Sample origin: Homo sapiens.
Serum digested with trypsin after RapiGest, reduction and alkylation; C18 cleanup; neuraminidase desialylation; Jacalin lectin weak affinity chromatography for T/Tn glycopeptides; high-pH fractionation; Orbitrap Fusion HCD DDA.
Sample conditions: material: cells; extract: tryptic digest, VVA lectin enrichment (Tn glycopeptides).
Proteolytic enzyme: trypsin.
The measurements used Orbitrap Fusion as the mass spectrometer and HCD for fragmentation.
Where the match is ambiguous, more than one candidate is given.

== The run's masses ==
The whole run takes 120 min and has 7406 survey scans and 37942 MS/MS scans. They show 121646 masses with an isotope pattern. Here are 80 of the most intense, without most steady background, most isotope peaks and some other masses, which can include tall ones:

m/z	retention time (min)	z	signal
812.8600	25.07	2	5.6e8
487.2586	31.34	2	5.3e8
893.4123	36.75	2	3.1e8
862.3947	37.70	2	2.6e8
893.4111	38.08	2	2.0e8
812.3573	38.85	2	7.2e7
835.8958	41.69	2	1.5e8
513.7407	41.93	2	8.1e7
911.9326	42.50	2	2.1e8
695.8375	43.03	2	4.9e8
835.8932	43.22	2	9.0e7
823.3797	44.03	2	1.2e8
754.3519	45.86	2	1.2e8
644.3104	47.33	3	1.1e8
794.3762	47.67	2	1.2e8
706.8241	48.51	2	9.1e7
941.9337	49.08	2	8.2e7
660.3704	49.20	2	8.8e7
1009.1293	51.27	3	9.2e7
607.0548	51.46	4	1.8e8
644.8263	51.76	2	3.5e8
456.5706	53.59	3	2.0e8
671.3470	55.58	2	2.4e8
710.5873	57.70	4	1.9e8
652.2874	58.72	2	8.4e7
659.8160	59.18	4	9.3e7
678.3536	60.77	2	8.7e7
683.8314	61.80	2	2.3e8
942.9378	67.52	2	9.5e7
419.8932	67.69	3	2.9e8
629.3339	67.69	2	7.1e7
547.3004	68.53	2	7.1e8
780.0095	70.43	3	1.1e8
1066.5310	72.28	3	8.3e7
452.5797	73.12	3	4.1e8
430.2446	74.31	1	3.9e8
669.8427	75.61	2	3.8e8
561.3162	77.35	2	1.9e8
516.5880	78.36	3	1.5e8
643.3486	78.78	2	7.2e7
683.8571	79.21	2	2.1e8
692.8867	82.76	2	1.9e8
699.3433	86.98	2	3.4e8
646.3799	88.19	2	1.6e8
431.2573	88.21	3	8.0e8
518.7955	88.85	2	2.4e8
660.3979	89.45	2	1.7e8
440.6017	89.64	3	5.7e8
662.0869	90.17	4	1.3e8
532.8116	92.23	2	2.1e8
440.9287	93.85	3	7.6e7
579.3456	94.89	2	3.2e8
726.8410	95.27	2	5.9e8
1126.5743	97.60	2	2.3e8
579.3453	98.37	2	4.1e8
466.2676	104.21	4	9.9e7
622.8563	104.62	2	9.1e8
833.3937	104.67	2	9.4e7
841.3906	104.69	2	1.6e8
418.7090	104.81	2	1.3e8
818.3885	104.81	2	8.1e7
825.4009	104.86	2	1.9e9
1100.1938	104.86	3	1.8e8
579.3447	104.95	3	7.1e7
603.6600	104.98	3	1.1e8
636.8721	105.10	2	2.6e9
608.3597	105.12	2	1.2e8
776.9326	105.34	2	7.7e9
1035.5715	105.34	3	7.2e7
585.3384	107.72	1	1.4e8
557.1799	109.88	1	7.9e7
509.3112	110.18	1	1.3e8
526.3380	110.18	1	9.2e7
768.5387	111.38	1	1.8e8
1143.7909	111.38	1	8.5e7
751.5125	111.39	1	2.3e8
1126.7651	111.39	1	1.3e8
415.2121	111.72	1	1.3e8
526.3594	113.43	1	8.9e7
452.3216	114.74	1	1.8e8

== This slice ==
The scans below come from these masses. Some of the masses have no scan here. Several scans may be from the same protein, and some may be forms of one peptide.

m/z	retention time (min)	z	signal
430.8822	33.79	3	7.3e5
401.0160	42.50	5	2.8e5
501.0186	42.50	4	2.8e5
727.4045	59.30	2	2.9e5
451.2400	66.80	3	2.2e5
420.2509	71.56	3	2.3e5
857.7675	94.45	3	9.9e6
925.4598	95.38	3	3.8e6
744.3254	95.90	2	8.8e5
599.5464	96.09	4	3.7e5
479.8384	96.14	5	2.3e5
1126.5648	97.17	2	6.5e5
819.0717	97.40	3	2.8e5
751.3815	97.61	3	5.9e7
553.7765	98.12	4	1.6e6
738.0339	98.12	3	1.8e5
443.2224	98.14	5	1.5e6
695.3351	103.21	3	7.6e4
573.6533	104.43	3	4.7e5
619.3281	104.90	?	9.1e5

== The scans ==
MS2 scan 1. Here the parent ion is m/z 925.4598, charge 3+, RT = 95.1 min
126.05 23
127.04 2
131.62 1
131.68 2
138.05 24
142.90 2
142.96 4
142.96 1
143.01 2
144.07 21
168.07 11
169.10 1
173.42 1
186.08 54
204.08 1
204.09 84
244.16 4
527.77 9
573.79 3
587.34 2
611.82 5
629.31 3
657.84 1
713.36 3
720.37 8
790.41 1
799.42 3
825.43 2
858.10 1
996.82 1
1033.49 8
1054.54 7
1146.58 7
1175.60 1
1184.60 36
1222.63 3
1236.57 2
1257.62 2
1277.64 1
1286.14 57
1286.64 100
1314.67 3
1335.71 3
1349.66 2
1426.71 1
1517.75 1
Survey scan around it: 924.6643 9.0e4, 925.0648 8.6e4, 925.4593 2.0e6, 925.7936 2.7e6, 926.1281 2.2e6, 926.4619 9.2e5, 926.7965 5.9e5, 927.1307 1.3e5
Best hit: unidentified

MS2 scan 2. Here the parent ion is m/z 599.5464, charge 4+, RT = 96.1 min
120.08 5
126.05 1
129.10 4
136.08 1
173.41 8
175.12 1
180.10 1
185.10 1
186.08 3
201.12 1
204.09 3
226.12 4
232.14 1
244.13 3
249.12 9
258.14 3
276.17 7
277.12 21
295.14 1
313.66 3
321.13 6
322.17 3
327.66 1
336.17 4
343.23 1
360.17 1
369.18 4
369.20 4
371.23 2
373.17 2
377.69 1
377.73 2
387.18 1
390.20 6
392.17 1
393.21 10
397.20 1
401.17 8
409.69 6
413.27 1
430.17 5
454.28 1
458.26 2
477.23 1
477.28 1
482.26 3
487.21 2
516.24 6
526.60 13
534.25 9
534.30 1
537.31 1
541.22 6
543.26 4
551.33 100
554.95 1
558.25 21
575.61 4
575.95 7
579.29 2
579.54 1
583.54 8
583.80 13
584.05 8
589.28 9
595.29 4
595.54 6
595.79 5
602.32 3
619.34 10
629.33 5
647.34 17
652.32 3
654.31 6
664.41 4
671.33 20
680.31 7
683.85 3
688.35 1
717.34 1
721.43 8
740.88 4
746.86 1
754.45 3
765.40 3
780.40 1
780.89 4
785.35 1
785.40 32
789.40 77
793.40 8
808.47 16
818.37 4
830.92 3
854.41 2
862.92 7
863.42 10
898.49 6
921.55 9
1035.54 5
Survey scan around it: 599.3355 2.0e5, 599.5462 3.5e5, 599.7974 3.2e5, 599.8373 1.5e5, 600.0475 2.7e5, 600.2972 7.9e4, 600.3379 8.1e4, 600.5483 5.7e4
Best hit: DKENALM[Oxidation]PNW[Dioxidation]LHLPVGYHGR
Match probability: 85%
Assigned peaks: 175.12 (y1) | 232.14 (y2) | 369.20 (y3) | 185.10 (y3^2+) | 589.28 (y5) | 295.14 (y5^2+) | 688.35 (y6) | 785.40 (y7) | 393.21 (y7^2+) | 898.49 (y8) | 1035.54 (y9) | 683.85 (y11^2+) | 740.88 (y12^2+) | 789.40 (y13^2+) | 526.60 (y13^3+) | 862.92 (y14^2+) | 575.61 (y14^3+) | 244.13 (b2) | 373.17 (b3) | 487.21 (b4) | 558.25 (b5) | 671.33 (b6) | 336.17 (b6^2+) | 818.37 (b7) | 409.69 (b7^2+) | 854.41 (b14^2+) | 780.89 (y13-17^2+) | 830.92 (y14-64^2+) | 226.12 (b2-18) | 541.22 (b5-17) | 654.31 (b6-17) | 327.66 (b6-17^2+) | 401.17 (b7-17^2+) | 583.54 (p-64^4+) | 595.29 (p-17^4+) | 258.14 (int. KE) | 430.17 (int. PNW[Dioxidation]) | 543.26 (int. PNW[Dioxidation]L) | 680.31 (int. PNW[Dioxidation]LH) | 793.40 (int. PNW[Dioxidation]LHL) | 136.08 (Y immonium) | 575.95 (y14^3+ isotope) | 583.80 (p-64^4+ isotope) | 584.05 (p-64^4+ 2nd isotope) | 595.54 (p-17^4+ isotope) | 595.79 (p-17^4+ 2nd isotope) | 863.42 (y14^2+ isotope)

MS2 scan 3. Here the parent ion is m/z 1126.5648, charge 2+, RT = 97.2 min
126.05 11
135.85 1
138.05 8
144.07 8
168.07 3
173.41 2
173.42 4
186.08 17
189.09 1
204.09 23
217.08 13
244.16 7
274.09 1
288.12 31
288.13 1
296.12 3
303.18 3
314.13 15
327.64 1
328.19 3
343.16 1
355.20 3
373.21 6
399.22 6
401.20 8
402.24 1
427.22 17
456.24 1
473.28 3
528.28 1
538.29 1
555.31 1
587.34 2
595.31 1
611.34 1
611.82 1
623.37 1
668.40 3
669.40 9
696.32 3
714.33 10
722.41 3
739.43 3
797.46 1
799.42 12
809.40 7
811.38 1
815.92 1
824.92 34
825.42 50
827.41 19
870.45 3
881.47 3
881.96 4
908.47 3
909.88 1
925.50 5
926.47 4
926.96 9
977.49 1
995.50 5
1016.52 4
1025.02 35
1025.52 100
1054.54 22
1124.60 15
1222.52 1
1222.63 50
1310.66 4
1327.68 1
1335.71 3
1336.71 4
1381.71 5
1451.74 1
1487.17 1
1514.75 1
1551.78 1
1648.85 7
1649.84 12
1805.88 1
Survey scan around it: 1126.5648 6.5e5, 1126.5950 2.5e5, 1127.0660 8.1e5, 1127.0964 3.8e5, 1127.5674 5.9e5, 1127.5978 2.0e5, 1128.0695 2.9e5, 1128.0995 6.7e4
Best hit: SEALPTDLPAPSAPDLTEPK + O-linked sugar of composition HexNAc1 (+203.079 Da) (site open)
Match probability: 90%
Assigned peaks: 244.16 (y2) | 373.21 (y3) | 587.34 (y5) | 799.42 (y7) | 870.45 (y8) | 1054.54 (y10) | 1222.63 (y12) | 611.82 (y12^2+) | 1335.71 (y13) | 1551.78 (y15) | 1648.85 (y16) | 824.92 (y16^2+) | 881.47 (y17^2+) | 217.08 (b2) | 288.12 (b3) | 401.20 (b4) | 714.33 (b7) | 827.41 (b8) | 995.50 (b10) | 1805.88 (b18) | 355.20 (y3-18) | 456.24 (y4-18) | 815.92 (y16-18^2+) | 908.47 (y18-17^2+) | 696.32 (b7-18) | 809.40 (b8-18) | 977.49 (b10-18) | 189.09 (a2) | 138.05 (oxonium HexNAc fragment) | 144.07 (oxonium HexNAc fragment) | 168.07 (oxonium HexNAc-2H2O) | 186.08 (oxonium HexNAc-H2O) | 204.09 (oxonium HexNAc) | 1025.02 (Y0^2+) | 296.12 (int. PTD-18) | 314.13 (int. PTD) | 427.22 (int. LPTD) | 595.31 (int. PTDLPA) | 825.42 (y16^2+ isotope) | 881.96 (y17^2+ isotope) | 1336.71 (y13 isotope) | 1649.84 (y16 isotope)

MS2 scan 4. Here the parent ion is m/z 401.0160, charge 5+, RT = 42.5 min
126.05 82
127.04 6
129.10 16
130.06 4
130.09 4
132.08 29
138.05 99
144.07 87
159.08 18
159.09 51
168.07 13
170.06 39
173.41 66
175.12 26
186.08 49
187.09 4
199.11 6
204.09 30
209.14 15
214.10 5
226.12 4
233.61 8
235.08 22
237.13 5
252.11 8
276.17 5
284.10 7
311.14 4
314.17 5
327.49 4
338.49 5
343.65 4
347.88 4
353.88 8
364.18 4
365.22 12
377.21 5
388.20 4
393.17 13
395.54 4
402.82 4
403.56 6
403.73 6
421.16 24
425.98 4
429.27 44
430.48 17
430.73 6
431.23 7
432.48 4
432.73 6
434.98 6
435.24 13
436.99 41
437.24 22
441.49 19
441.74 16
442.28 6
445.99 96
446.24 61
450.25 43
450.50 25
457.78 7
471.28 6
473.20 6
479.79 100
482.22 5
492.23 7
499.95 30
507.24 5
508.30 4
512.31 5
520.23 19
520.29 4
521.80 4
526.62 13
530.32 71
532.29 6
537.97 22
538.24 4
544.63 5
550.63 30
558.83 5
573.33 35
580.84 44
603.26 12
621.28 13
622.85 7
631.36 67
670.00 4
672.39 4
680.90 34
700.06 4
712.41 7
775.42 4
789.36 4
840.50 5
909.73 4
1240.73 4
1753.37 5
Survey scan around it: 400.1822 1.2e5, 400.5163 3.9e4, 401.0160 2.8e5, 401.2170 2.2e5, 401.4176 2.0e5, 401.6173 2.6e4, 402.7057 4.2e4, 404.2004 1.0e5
Best hit: WNHVTTTTKRPVTTR, carrying O-linked sugar of composition HexNAc1 (+203.079 Da) at an undetermined site
Match probability: 90%
Assigned peaks: 175.12 (y1) | 276.17 (y2) | 377.21 (y3) | 573.33 (y5) | 365.22 (y6^2+) | 429.27 (y7^2+) | 479.79 (y8^2+) | 530.32 (y9^2+) | 353.88 (y9^3+) | 580.84 (y10^2+) | 631.36 (y11^2+) | 680.90 (y12^2+) | 499.95 (y13^3+) | 537.97 (y14^3+) | 712.41 (y6-17) | 840.50 (y7-17) | 471.28 (y8-17^2+) | 521.80 (y9-17^2+) | 622.85 (y11-17^2+) | 284.10 (b2-17) | 421.16 (b3-17) | 520.23 (b4-17) | 621.28 (b5-17) | 311.14 (b5-17^2+) | 138.05 (oxonium HexNAc fragment) | 144.07 (oxonium HexNAc fragment) | 168.07 (oxonium HexNAc-2H2O) | 186.08 (oxonium HexNAc-H2O) | 204.09 (oxonium HexNAc) | 450.25 (Y0^4+) | 209.14 (int. HV-28) | 237.13 (int. HV) | 252.11 (int. NH) | 159.09 (W immonium) | 450.50 (Y0^4+ isotope)

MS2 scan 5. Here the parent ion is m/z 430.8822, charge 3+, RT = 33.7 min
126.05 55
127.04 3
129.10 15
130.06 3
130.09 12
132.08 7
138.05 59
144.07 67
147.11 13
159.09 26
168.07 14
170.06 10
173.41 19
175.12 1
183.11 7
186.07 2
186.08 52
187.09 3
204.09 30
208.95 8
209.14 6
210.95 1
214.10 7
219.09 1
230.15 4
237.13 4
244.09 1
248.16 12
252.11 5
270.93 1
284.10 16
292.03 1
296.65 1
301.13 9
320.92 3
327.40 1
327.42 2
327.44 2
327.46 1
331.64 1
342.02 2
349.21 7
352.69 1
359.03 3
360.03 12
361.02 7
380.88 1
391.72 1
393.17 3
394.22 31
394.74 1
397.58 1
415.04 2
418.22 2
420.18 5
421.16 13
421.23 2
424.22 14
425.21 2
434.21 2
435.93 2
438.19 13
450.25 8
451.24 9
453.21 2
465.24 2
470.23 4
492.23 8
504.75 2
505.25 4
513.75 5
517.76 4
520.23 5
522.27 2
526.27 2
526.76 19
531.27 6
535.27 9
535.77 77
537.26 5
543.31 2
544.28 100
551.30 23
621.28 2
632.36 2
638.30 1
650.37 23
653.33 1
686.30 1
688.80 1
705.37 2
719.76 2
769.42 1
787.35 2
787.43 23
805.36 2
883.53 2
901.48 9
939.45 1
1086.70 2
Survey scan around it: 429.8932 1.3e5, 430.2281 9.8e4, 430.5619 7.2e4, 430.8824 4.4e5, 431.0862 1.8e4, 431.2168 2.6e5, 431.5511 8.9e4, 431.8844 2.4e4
Best hit: WNHVTTTTK plus O-linked sugar of composition HexNAc1 (+203.079 Da), site not determined
Match probability: 90%
Assigned peaks: 147.11 (y1) | 248.16 (y2) | 349.21 (y3) | 450.25 (y4) | 551.30 (y5) | 650.37 (y6) | 787.43 (y7) | 394.22 (y7^2+) | 901.48 (y8) | 451.24 (y8^2+) | 301.13 (b2) | 438.19 (b3) | 537.26 (b4) | 638.30 (b5) | 129.10 (y1-18) | 130.09 (y1-17) | 230.15 (y2-18) | 632.36 (y6-18) | 769.42 (y7-18) | 284.10 (b2-17) | 420.18 (b3-18) | 421.16 (b3-17) | 520.23 (b4-17) | 621.28 (b5-17) | 138.05 (oxonium HexNAc fragment) | 144.07 (oxonium HexNAc fragment) | 168.07 (oxonium HexNAc-2H2O) | 186.08 (oxonium HexNAc-H2O) | 204.09 (oxonium HexNAc) | 544.28 (Y0^2+) | 209.14 (int. HV-28) | 237.13 (int. HV) | 252.11 (int. NH) | 159.09 (W immonium)

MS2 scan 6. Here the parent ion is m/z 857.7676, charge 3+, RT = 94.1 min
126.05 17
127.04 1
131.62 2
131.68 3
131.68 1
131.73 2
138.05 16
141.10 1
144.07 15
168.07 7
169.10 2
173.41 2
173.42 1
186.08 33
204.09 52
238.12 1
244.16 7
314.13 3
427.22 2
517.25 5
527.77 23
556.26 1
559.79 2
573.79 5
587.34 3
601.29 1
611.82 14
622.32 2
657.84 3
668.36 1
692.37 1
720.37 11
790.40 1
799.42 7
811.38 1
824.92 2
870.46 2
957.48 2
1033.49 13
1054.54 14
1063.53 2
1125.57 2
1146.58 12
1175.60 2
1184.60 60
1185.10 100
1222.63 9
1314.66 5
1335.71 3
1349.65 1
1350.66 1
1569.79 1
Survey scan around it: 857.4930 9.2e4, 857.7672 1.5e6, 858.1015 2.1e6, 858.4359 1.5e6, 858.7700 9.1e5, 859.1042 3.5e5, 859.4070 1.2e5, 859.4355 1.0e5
Best hit: YRSEALPTDLPAPSAPDLTEPK, carrying O-linked sugar of composition HexNAc1 (+203.079 Da) at an undetermined site
Match probability: 90%
Assigned peaks: 244.16 (y2) | 587.34 (y5) | 799.42 (y7) | 870.46 (y8) | 957.48 (y9) | 1054.54 (y10) | 527.77 (y10^2+) | 1125.57 (y11) | 1222.63 (y12) | 611.82 (y12^2+) | 1335.71 (y13) | 668.36 (y13^2+) | 824.92 (y16^2+) | 720.37 (b6) | 1033.49 (b9) | 517.25 (b9^2+) | 1146.58 (b10) | 573.79 (b10^2+) | 622.32 (b11^2+) | 1314.66 (b12) | 657.84 (b12^2+) | 1569.79 (b15) | 427.22 (y8-17^2+) | 692.37 (a6) | 138.05 (oxonium HexNAc fragment) | 144.07 (oxonium HexNAc fragment) | 168.07 (oxonium HexNAc-2H2O) | 186.08 (oxonium HexNAc-H2O) | 204.09 (oxonium HexNAc) | 1184.60 (Y0^2+) | 141.10 (int. PA-28) | 169.10 (int. PA) | 314.13 (int. PTD) | 556.26 (int. PDLTE) | 1185.10 (Y0^2+ isotope)

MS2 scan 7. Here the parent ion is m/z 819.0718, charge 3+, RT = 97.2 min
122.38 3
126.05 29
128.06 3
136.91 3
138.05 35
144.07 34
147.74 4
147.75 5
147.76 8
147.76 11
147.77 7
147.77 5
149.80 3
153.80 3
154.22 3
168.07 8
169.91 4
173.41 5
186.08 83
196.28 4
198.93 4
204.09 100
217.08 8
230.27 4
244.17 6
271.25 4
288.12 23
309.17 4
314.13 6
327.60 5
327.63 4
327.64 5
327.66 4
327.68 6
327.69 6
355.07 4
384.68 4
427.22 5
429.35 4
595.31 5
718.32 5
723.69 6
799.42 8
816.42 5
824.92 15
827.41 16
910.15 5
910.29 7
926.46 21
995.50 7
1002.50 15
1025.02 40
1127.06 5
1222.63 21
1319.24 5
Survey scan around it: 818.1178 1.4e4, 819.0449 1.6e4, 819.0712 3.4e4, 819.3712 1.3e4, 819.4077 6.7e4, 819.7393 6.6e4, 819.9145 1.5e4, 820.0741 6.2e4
Best hit: no reliable match

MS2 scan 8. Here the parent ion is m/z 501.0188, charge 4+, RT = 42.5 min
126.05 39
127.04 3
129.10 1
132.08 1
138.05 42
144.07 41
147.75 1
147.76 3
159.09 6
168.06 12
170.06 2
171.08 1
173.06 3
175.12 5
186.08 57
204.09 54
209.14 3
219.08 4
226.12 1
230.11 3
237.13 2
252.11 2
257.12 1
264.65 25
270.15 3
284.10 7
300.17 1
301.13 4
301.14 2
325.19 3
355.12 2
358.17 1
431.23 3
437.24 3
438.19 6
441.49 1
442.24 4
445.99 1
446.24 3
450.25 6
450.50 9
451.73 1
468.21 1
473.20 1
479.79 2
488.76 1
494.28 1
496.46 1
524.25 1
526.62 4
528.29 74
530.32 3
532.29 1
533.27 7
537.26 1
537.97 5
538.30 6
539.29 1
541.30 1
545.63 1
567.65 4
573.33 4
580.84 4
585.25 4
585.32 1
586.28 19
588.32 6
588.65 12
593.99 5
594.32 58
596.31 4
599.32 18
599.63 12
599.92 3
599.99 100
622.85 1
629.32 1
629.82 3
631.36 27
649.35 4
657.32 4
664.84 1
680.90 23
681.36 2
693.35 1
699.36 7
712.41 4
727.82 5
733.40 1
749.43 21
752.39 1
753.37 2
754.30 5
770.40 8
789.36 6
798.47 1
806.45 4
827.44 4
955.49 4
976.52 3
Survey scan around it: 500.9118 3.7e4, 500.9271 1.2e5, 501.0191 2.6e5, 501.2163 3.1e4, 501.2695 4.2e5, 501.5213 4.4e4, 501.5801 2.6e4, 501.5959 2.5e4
Best hit: WNHVTTTTKRPVTTR with O-linked sugar of composition HexNAc1 (+203.079 Da); the site is not settled
Match probability: 90%
Assigned peaks: 175.12 (y1) | 573.33 (y5) | 479.79 (y8^2+) | 530.32 (y9^2+) | 580.84 (y10^2+) | 631.36 (y11^2+) | 680.90 (y12^2+) | 749.43 (y13^2+) | 806.45 (y14^2+) | 537.97 (y14^3+) | 301.13 (b2) | 438.19 (b3) | 537.26 (b4) | 712.41 (y6-17) | 622.85 (y11-17^2+) | 284.10 (b2-17) | 138.05 (oxonium HexNAc fragment) | 144.07 (oxonium HexNAc fragment) | 168.06 (oxonium HexNAc-2H2O) | 186.08 (oxonium HexNAc-H2O) | 204.09 (oxonium HexNAc) | 450.25 (Y0^4+) | 599.99 (Y0^3+) | 209.14 (int. HV-28) | 237.13 (int. HV) | 252.11 (int. NH) | 159.09 (W immonium) | 450.50 (Y0^4+ isotope) | 538.30 (y14^3+ isotope)

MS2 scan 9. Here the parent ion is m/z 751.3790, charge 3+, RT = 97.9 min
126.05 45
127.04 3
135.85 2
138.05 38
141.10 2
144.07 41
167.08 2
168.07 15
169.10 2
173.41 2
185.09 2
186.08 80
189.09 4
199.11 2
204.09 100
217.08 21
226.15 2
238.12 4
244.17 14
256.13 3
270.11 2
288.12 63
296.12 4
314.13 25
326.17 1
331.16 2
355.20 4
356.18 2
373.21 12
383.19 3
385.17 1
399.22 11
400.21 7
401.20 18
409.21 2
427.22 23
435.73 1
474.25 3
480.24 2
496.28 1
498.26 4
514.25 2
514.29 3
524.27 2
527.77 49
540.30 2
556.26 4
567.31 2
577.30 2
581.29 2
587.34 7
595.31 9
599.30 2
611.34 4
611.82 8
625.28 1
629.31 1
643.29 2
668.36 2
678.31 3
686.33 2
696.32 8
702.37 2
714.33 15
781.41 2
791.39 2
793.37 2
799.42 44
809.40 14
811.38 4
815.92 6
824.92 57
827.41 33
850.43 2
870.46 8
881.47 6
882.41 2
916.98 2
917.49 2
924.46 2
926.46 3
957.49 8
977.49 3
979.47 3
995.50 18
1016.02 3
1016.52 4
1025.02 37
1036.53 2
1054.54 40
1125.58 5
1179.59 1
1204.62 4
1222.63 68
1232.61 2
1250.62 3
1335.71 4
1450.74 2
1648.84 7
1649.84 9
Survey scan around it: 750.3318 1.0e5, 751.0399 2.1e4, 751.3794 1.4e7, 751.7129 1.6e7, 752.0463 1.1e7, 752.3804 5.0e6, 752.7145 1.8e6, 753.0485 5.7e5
Best hit: SEALPTDLPAPSAPDLTEPK, carrying O-linked sugar of composition HexNAc1 (+203.079 Da) at an undetermined site
Match probability: 90%
Assigned peaks: 244.17 (y2) | 373.21 (y3) | 474.25 (y4) | 587.34 (y5) | 702.37 (y6) | 799.42 (y7) | 400.21 (y7^2+) | 870.46 (y8) | 435.73 (y8^2+) | 957.49 (y9) | 1054.54 (y10) | 527.77 (y10^2+) | 1125.58 (y11) | 1222.63 (y12) | 611.82 (y12^2+) | 1335.71 (y13) | 668.36 (y13^2+) | 1450.74 (y14) | 1648.84 (y16) | 824.92 (y16^2+) | 881.47 (y17^2+) | 916.98 (y18^2+) | 217.08 (b2) | 288.12 (b3) | 401.20 (b4) | 498.26 (b5) | 599.30 (b6) | 714.33 (b7) | 827.41 (b8) | 924.46 (b9) | 995.50 (b10) | 1179.59 (b12) | 1250.62 (b13) | 226.15 (y2-18) | 355.20 (y3-18) | 356.18 (y3-17) | 781.41 (y7-18) | 427.22 (y8-17^2+) | 1036.53 (y10-18) | 1204.62 (y12-18) | 815.92 (y16-18^2+) | 270.11 (b3-18) | 383.19 (b4-18) | 480.24 (b5-18) | 581.29 (b6-18) | 696.32 (b7-18) | 809.40 (b8-18) | 977.49 (b10-18) | 1232.61 (b13-18) | 189.09 (a2) | 686.33 (a7) | 138.05 (oxonium HexNAc fragment) | 144.07 (oxonium HexNAc fragment) | 168.07 (oxonium HexNAc-2H2O) | 186.08 (oxonium HexNAc-H2O) | 204.09 (oxonium HexNAc) | 1025.02 (Y0^2+) | 141.10 (int. PA-28) | 167.08 (int. PS-18) | 169.10 (int. PA) | 185.09 (int. PS) | 199.11 (int. PT) | 238.12 (int. APS-18) | 256.13 (int. APS) | 296.12 (int. PTD-18) | 314.13 (int. PTD) | 326.17 (int. DLP) | 524.27 (int. PTDLP) | 556.26 (int. PDLTE) | 595.31 (int. PTDLPA) | 917.49 (y18^2+ isotope) | 1649.84 (y16 isotope)

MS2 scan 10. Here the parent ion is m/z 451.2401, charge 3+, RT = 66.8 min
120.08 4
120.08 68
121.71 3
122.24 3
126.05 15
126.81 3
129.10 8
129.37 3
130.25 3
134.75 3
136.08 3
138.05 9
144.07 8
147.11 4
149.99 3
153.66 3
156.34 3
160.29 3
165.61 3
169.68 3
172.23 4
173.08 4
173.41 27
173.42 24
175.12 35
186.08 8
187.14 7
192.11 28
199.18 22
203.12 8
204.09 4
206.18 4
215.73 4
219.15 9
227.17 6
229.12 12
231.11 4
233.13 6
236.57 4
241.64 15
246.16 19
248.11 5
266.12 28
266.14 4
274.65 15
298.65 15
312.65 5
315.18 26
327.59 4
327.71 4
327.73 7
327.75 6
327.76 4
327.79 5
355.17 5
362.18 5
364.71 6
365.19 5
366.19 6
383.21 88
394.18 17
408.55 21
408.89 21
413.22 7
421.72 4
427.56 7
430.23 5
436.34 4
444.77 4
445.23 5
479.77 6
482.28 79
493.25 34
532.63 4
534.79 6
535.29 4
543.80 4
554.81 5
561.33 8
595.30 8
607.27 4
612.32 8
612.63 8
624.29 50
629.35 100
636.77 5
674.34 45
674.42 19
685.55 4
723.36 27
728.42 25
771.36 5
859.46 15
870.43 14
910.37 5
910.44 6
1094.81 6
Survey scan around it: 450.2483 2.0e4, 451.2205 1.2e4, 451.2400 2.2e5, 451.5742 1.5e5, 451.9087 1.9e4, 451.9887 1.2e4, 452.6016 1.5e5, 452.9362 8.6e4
Best hit: AGHQVMVFVHAR
Match probability: 99%
Assigned peaks: 175.12 (y1) | 246.16 (y2) | 383.21 (y3) | 192.11 (y3^2+) | 482.28 (y4) | 241.64 (y4^2+) | 629.35 (y5) | 315.18 (y5^2+) | 728.42 (y6) | 364.71 (y6^2+) | 859.46 (y7) | 430.23 (y7^2+) | 479.77 (y8^2+) | 543.80 (y9^2+) | 612.32 (y10^2+) | 408.55 (y10^3+) | 427.56 (y11^3+) | 266.12 (b3) | 394.18 (b4) | 493.25 (b5) | 624.29 (b6) | 312.65 (b6^2+) | 723.36 (b7) | 362.18 (b7^2+) | 870.43 (b8) | 366.19 (y3-17) | 233.13 (y4-17^2+) | 421.72 (y7-17^2+) | 535.29 (y9-17^2+) | 248.11 (b3-18) | 445.23 (p-18^3+) | 203.12 (int. VM-28) | 231.11 (int. VM) | 365.19 (int. HQV) | 120.08 (F immonium) | 408.89 (y10^3+ isotope)

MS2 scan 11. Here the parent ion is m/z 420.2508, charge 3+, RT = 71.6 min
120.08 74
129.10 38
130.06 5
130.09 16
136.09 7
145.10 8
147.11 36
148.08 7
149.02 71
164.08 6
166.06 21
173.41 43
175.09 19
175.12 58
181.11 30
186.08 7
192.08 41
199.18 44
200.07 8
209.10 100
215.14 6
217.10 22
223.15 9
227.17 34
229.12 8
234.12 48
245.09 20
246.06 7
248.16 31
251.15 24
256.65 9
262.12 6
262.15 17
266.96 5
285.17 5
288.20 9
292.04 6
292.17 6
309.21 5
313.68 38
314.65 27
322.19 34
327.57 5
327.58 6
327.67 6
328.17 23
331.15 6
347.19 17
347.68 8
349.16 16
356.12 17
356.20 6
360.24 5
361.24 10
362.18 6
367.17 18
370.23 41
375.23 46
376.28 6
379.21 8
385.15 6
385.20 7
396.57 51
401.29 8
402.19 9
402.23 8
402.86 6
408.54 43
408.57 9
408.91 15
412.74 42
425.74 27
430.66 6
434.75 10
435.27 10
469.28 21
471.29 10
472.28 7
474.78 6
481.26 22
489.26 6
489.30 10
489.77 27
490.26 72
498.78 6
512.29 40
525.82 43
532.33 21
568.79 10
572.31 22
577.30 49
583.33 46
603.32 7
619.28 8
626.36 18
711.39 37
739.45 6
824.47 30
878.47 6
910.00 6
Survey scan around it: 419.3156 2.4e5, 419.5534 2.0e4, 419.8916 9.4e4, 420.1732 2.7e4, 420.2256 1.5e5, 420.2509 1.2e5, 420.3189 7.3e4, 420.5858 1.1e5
Best hit: AHLLLQAHLSR
Match probability: 99%
Assigned peaks: 175.12 (y1) | 262.15 (y2) | 375.23 (y3) | 512.29 (y4) | 256.65 (y4^2+) | 583.33 (y5) | 292.17 (y5^2+) | 711.39 (y6) | 356.20 (y6^2+) | 824.47 (y7) | 412.74 (y7^2+) | 469.28 (y8^2+) | 525.82 (y9^2+) | 396.57 (y10^3+) | 209.10 (b2) | 322.19 (b3) | 435.27 (b4) | 347.19 (y6-18^2+) | 347.68 (y6-17^2+) | 181.11 (a2)

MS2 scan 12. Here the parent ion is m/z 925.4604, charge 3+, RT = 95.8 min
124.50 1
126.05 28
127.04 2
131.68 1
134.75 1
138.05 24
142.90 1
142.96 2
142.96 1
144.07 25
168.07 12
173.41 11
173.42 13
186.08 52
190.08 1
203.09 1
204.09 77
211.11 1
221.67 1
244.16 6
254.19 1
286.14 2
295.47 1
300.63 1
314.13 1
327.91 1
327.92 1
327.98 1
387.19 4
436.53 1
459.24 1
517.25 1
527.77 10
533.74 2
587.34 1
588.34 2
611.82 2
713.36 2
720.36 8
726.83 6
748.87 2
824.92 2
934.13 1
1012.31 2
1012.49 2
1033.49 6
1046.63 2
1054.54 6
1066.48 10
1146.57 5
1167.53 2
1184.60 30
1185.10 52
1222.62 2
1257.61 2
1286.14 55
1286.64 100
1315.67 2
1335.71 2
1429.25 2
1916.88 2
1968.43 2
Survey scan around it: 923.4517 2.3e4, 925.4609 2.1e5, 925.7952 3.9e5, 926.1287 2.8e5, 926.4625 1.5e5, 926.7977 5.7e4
Best hit: unassigned

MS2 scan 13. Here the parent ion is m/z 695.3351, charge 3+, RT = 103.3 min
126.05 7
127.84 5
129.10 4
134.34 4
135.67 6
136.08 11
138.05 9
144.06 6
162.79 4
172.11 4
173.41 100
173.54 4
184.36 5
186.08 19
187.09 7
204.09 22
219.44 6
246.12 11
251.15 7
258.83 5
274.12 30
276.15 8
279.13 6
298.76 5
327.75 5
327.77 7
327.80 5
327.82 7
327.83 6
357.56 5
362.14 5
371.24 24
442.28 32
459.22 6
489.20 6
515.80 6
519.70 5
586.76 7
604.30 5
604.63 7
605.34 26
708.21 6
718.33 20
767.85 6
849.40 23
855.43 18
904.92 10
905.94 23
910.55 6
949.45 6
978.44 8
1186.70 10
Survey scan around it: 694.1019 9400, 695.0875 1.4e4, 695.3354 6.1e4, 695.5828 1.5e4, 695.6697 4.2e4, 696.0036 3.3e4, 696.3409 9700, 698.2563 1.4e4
Best hit: SWLFQHIGHPYPTEDEK
Match probability: 90%
Assigned peaks: 276.15 (y2) | 718.33 (y6) | 978.44 (y8) | 586.76 (y10^2+) | 849.40 (y14^2+) | 905.94 (y15^2+) | 604.30 (y15^3+) | 274.12 (b2) | 904.92 (b15^2+) | 129.10 (y1-18) | 246.12 (a2) | 459.22 (int. PYPT) | 136.08 (Y immonium) | 604.63 (y15^3+ isotope)

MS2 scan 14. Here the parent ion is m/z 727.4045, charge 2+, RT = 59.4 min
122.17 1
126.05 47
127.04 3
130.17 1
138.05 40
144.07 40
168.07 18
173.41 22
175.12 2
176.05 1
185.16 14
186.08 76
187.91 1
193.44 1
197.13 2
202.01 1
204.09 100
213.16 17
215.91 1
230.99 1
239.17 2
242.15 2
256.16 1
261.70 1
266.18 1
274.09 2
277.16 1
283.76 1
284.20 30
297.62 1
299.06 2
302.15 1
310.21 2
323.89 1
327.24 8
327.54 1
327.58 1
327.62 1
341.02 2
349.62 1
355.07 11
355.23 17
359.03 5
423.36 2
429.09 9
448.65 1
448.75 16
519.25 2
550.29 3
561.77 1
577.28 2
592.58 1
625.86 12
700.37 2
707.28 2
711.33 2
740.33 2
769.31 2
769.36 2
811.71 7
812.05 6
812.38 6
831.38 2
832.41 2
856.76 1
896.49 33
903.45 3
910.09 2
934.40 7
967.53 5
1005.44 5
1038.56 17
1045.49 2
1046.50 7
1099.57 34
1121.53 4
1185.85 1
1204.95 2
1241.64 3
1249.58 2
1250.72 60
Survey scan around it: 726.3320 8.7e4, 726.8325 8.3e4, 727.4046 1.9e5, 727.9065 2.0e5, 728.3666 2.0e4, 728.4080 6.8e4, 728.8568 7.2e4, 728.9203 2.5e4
Best hit: LVAAPVAT[Glycan:O-HexNAc1]ANPAR
Match probability: 90%
Assigned peaks: 175.12 (y1) | 700.37 (y7) | 896.49 (y9) | 448.75 (y9^2+) | 967.53 (y10) | 1038.56 (y11) | 213.16 (b2) | 284.20 (b3) | 355.23 (b4) | 266.18 (b3-18) | 185.16 (a2) | 327.24 (a4) | 138.05 (oxonium HexNAc fragment) | 144.07 (oxonium HexNAc fragment) | 168.07 (oxonium HexNAc-2H2O) | 186.08 (oxonium HexNAc-H2O) | 204.09 (oxonium HexNAc) | 625.86 (Y0^2+) | 1250.72 (Y0) | 197.13 (int. PV) | 242.15 (int. VAA)

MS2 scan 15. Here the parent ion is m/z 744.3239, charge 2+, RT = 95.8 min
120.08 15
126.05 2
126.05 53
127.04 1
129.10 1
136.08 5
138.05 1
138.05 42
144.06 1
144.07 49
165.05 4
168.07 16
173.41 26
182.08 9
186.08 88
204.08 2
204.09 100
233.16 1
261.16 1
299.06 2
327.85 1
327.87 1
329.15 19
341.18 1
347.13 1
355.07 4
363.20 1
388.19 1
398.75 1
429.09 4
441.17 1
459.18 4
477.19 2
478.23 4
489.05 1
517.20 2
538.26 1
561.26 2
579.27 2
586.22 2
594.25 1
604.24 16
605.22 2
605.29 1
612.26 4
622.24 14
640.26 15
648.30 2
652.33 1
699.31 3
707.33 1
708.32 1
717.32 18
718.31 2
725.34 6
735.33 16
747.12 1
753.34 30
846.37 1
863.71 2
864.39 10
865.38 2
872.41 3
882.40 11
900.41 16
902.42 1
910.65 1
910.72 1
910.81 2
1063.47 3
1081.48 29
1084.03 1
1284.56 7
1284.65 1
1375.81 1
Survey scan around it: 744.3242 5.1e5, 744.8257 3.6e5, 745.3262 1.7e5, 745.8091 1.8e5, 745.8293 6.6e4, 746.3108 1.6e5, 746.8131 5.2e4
Best hit: KDSFQENEDGYR
Match probability: 60%
Assigned peaks: 478.23 (b4) | 735.33 (b6) | 622.24 (y5-17) | 717.32 (b6-18) | 718.31 (b6-17) | 707.33 (a6) | 120.08 (F immonium) | 136.08 (Y immonium)

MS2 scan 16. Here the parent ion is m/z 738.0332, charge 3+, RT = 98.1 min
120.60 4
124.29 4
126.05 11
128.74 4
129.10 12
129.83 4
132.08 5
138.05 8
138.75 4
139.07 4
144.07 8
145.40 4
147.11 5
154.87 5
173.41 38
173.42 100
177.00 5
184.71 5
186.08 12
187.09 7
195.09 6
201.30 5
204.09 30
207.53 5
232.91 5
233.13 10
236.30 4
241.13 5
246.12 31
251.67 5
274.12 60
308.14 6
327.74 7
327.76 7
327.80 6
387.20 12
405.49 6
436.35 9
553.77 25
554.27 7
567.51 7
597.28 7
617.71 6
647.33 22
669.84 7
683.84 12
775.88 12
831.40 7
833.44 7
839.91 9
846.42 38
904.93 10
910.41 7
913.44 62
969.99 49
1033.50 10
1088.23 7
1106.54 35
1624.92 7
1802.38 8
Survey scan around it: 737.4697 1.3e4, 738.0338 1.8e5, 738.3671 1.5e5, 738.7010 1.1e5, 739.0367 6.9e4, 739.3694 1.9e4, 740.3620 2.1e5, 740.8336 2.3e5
Compared with scan 13, this peptide measures about 128.09 Da heavier. Recurring here: scan 13's b2 and b15^2+. Shifted by that mass, divided by the ion's charge: scan 13's y6 to 846.42 (y7 here), y14^2+ to 913.44 (y15^2+ here), y15^2+ to 969.99 (y16^2+ here).
Best hit: SWLFQHIGHPYPTEDEKK
Match probability: 90%
Assigned peaks: 147.11 (y1) | 846.42 (y7) | 775.88 (y13^2+) | 839.91 (y14^2+) | 913.44 (y15^2+) | 969.99 (y16^2+) | 274.12 (b2) | 387.20 (b3) | 553.77 (b9^2+) | 683.84 (b11^2+) | 904.93 (b15^2+) | 1033.50 (b17^2+) | 129.10 (y1-18) | 831.40 (y14-17^2+) | 246.12 (a2) | 1106.54 (p^2+) | 195.09 (int. GH)

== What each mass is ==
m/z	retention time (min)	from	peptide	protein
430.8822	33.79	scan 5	WNHVTTTTK plus O-linked sugar of composition HexNAc1 (+203.079 Da), site not determined	CD99L2
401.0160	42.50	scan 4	WNHVTTTTKRPVTTR with O-linked sugar of composition HexNAc1 (+203.079 Da); the site is not settled	CD99L2
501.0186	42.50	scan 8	WNHVTTTTKRPVTTR and O-linked sugar of composition HexNAc1 (+203.079 Da), position not fixed by the fragments	CD99L2
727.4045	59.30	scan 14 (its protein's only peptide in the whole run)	LVAAPVAT[Glycan:O-HexNAc1]ANPAR	FKRP (rests on one peptide)
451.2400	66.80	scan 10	AGHQVMVFVHAR	ASCC3
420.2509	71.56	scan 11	AHLLLQAHLSR	ASCC3
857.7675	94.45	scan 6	YRSEALPTDLPAPSAPDLTEPK and O-linked sugar of composition HexNAc1 (+203.079 Da), position not fixed by the fragments	PRKCSH
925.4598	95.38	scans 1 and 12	no label	-
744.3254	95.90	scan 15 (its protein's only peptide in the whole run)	KDSFQENEDGYR (uncertain)	TUT7, if the peptide is right (rests on one peptide)
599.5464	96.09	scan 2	DKENALM[Oxidation]PNW[Dioxidation]LHLPVGYHGR	FAH
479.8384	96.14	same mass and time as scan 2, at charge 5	DKENALM[Oxidation]PNW[Dioxidation]LHLPVGYHGR	FAH
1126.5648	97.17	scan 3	SEALPTDLPAPSAPDLTEPK plus O-linked sugar of composition HexNAc1 (+203.079 Da), site not determined	PRKCSH
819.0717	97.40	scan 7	no label	-
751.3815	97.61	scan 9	SEALPTDLPAPSAPDLTEPK with O-linked sugar of composition HexNAc1 (+203.079 Da) (unlocalised)	PRKCSH
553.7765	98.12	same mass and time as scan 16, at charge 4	SWLFQHIGHPYPTEDEKK	PKNOX1
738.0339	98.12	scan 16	SWLFQHIGHPYPTEDEKK	PKNOX1
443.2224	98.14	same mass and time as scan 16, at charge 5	SWLFQHIGHPYPTEDEKK	PKNOX1
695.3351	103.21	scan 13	SWLFQHIGHPYPTEDEK	PKNOX1
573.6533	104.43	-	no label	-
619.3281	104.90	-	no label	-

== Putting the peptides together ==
- Scans 3, 6 and 9: 2 peptides of Glucosidase 2 subunit beta (PRKCSH, P14314). These scans cover residues 280-301 of its 528 residues.
- Scans 4, 5 and 8: 2 peptides of CD99 antigen-like protein 2 (CD99L2, Q8TCZ2). These scans cover residues 95-109 of its 262 residues.
- Scans 10 and 11: 2 peptides of Activating signal cointegrator 1 complex subunit 3 (ASCC3, Q8N3C0). These scans cover residues 714-725 and 1891-1901 of its 2202 residues.
- Scans 13 and 16: 2 peptides of Homeobox protein PKNOX1 (PKNOX1, P55347). These scans cover residues 276-293 of its 436 residues.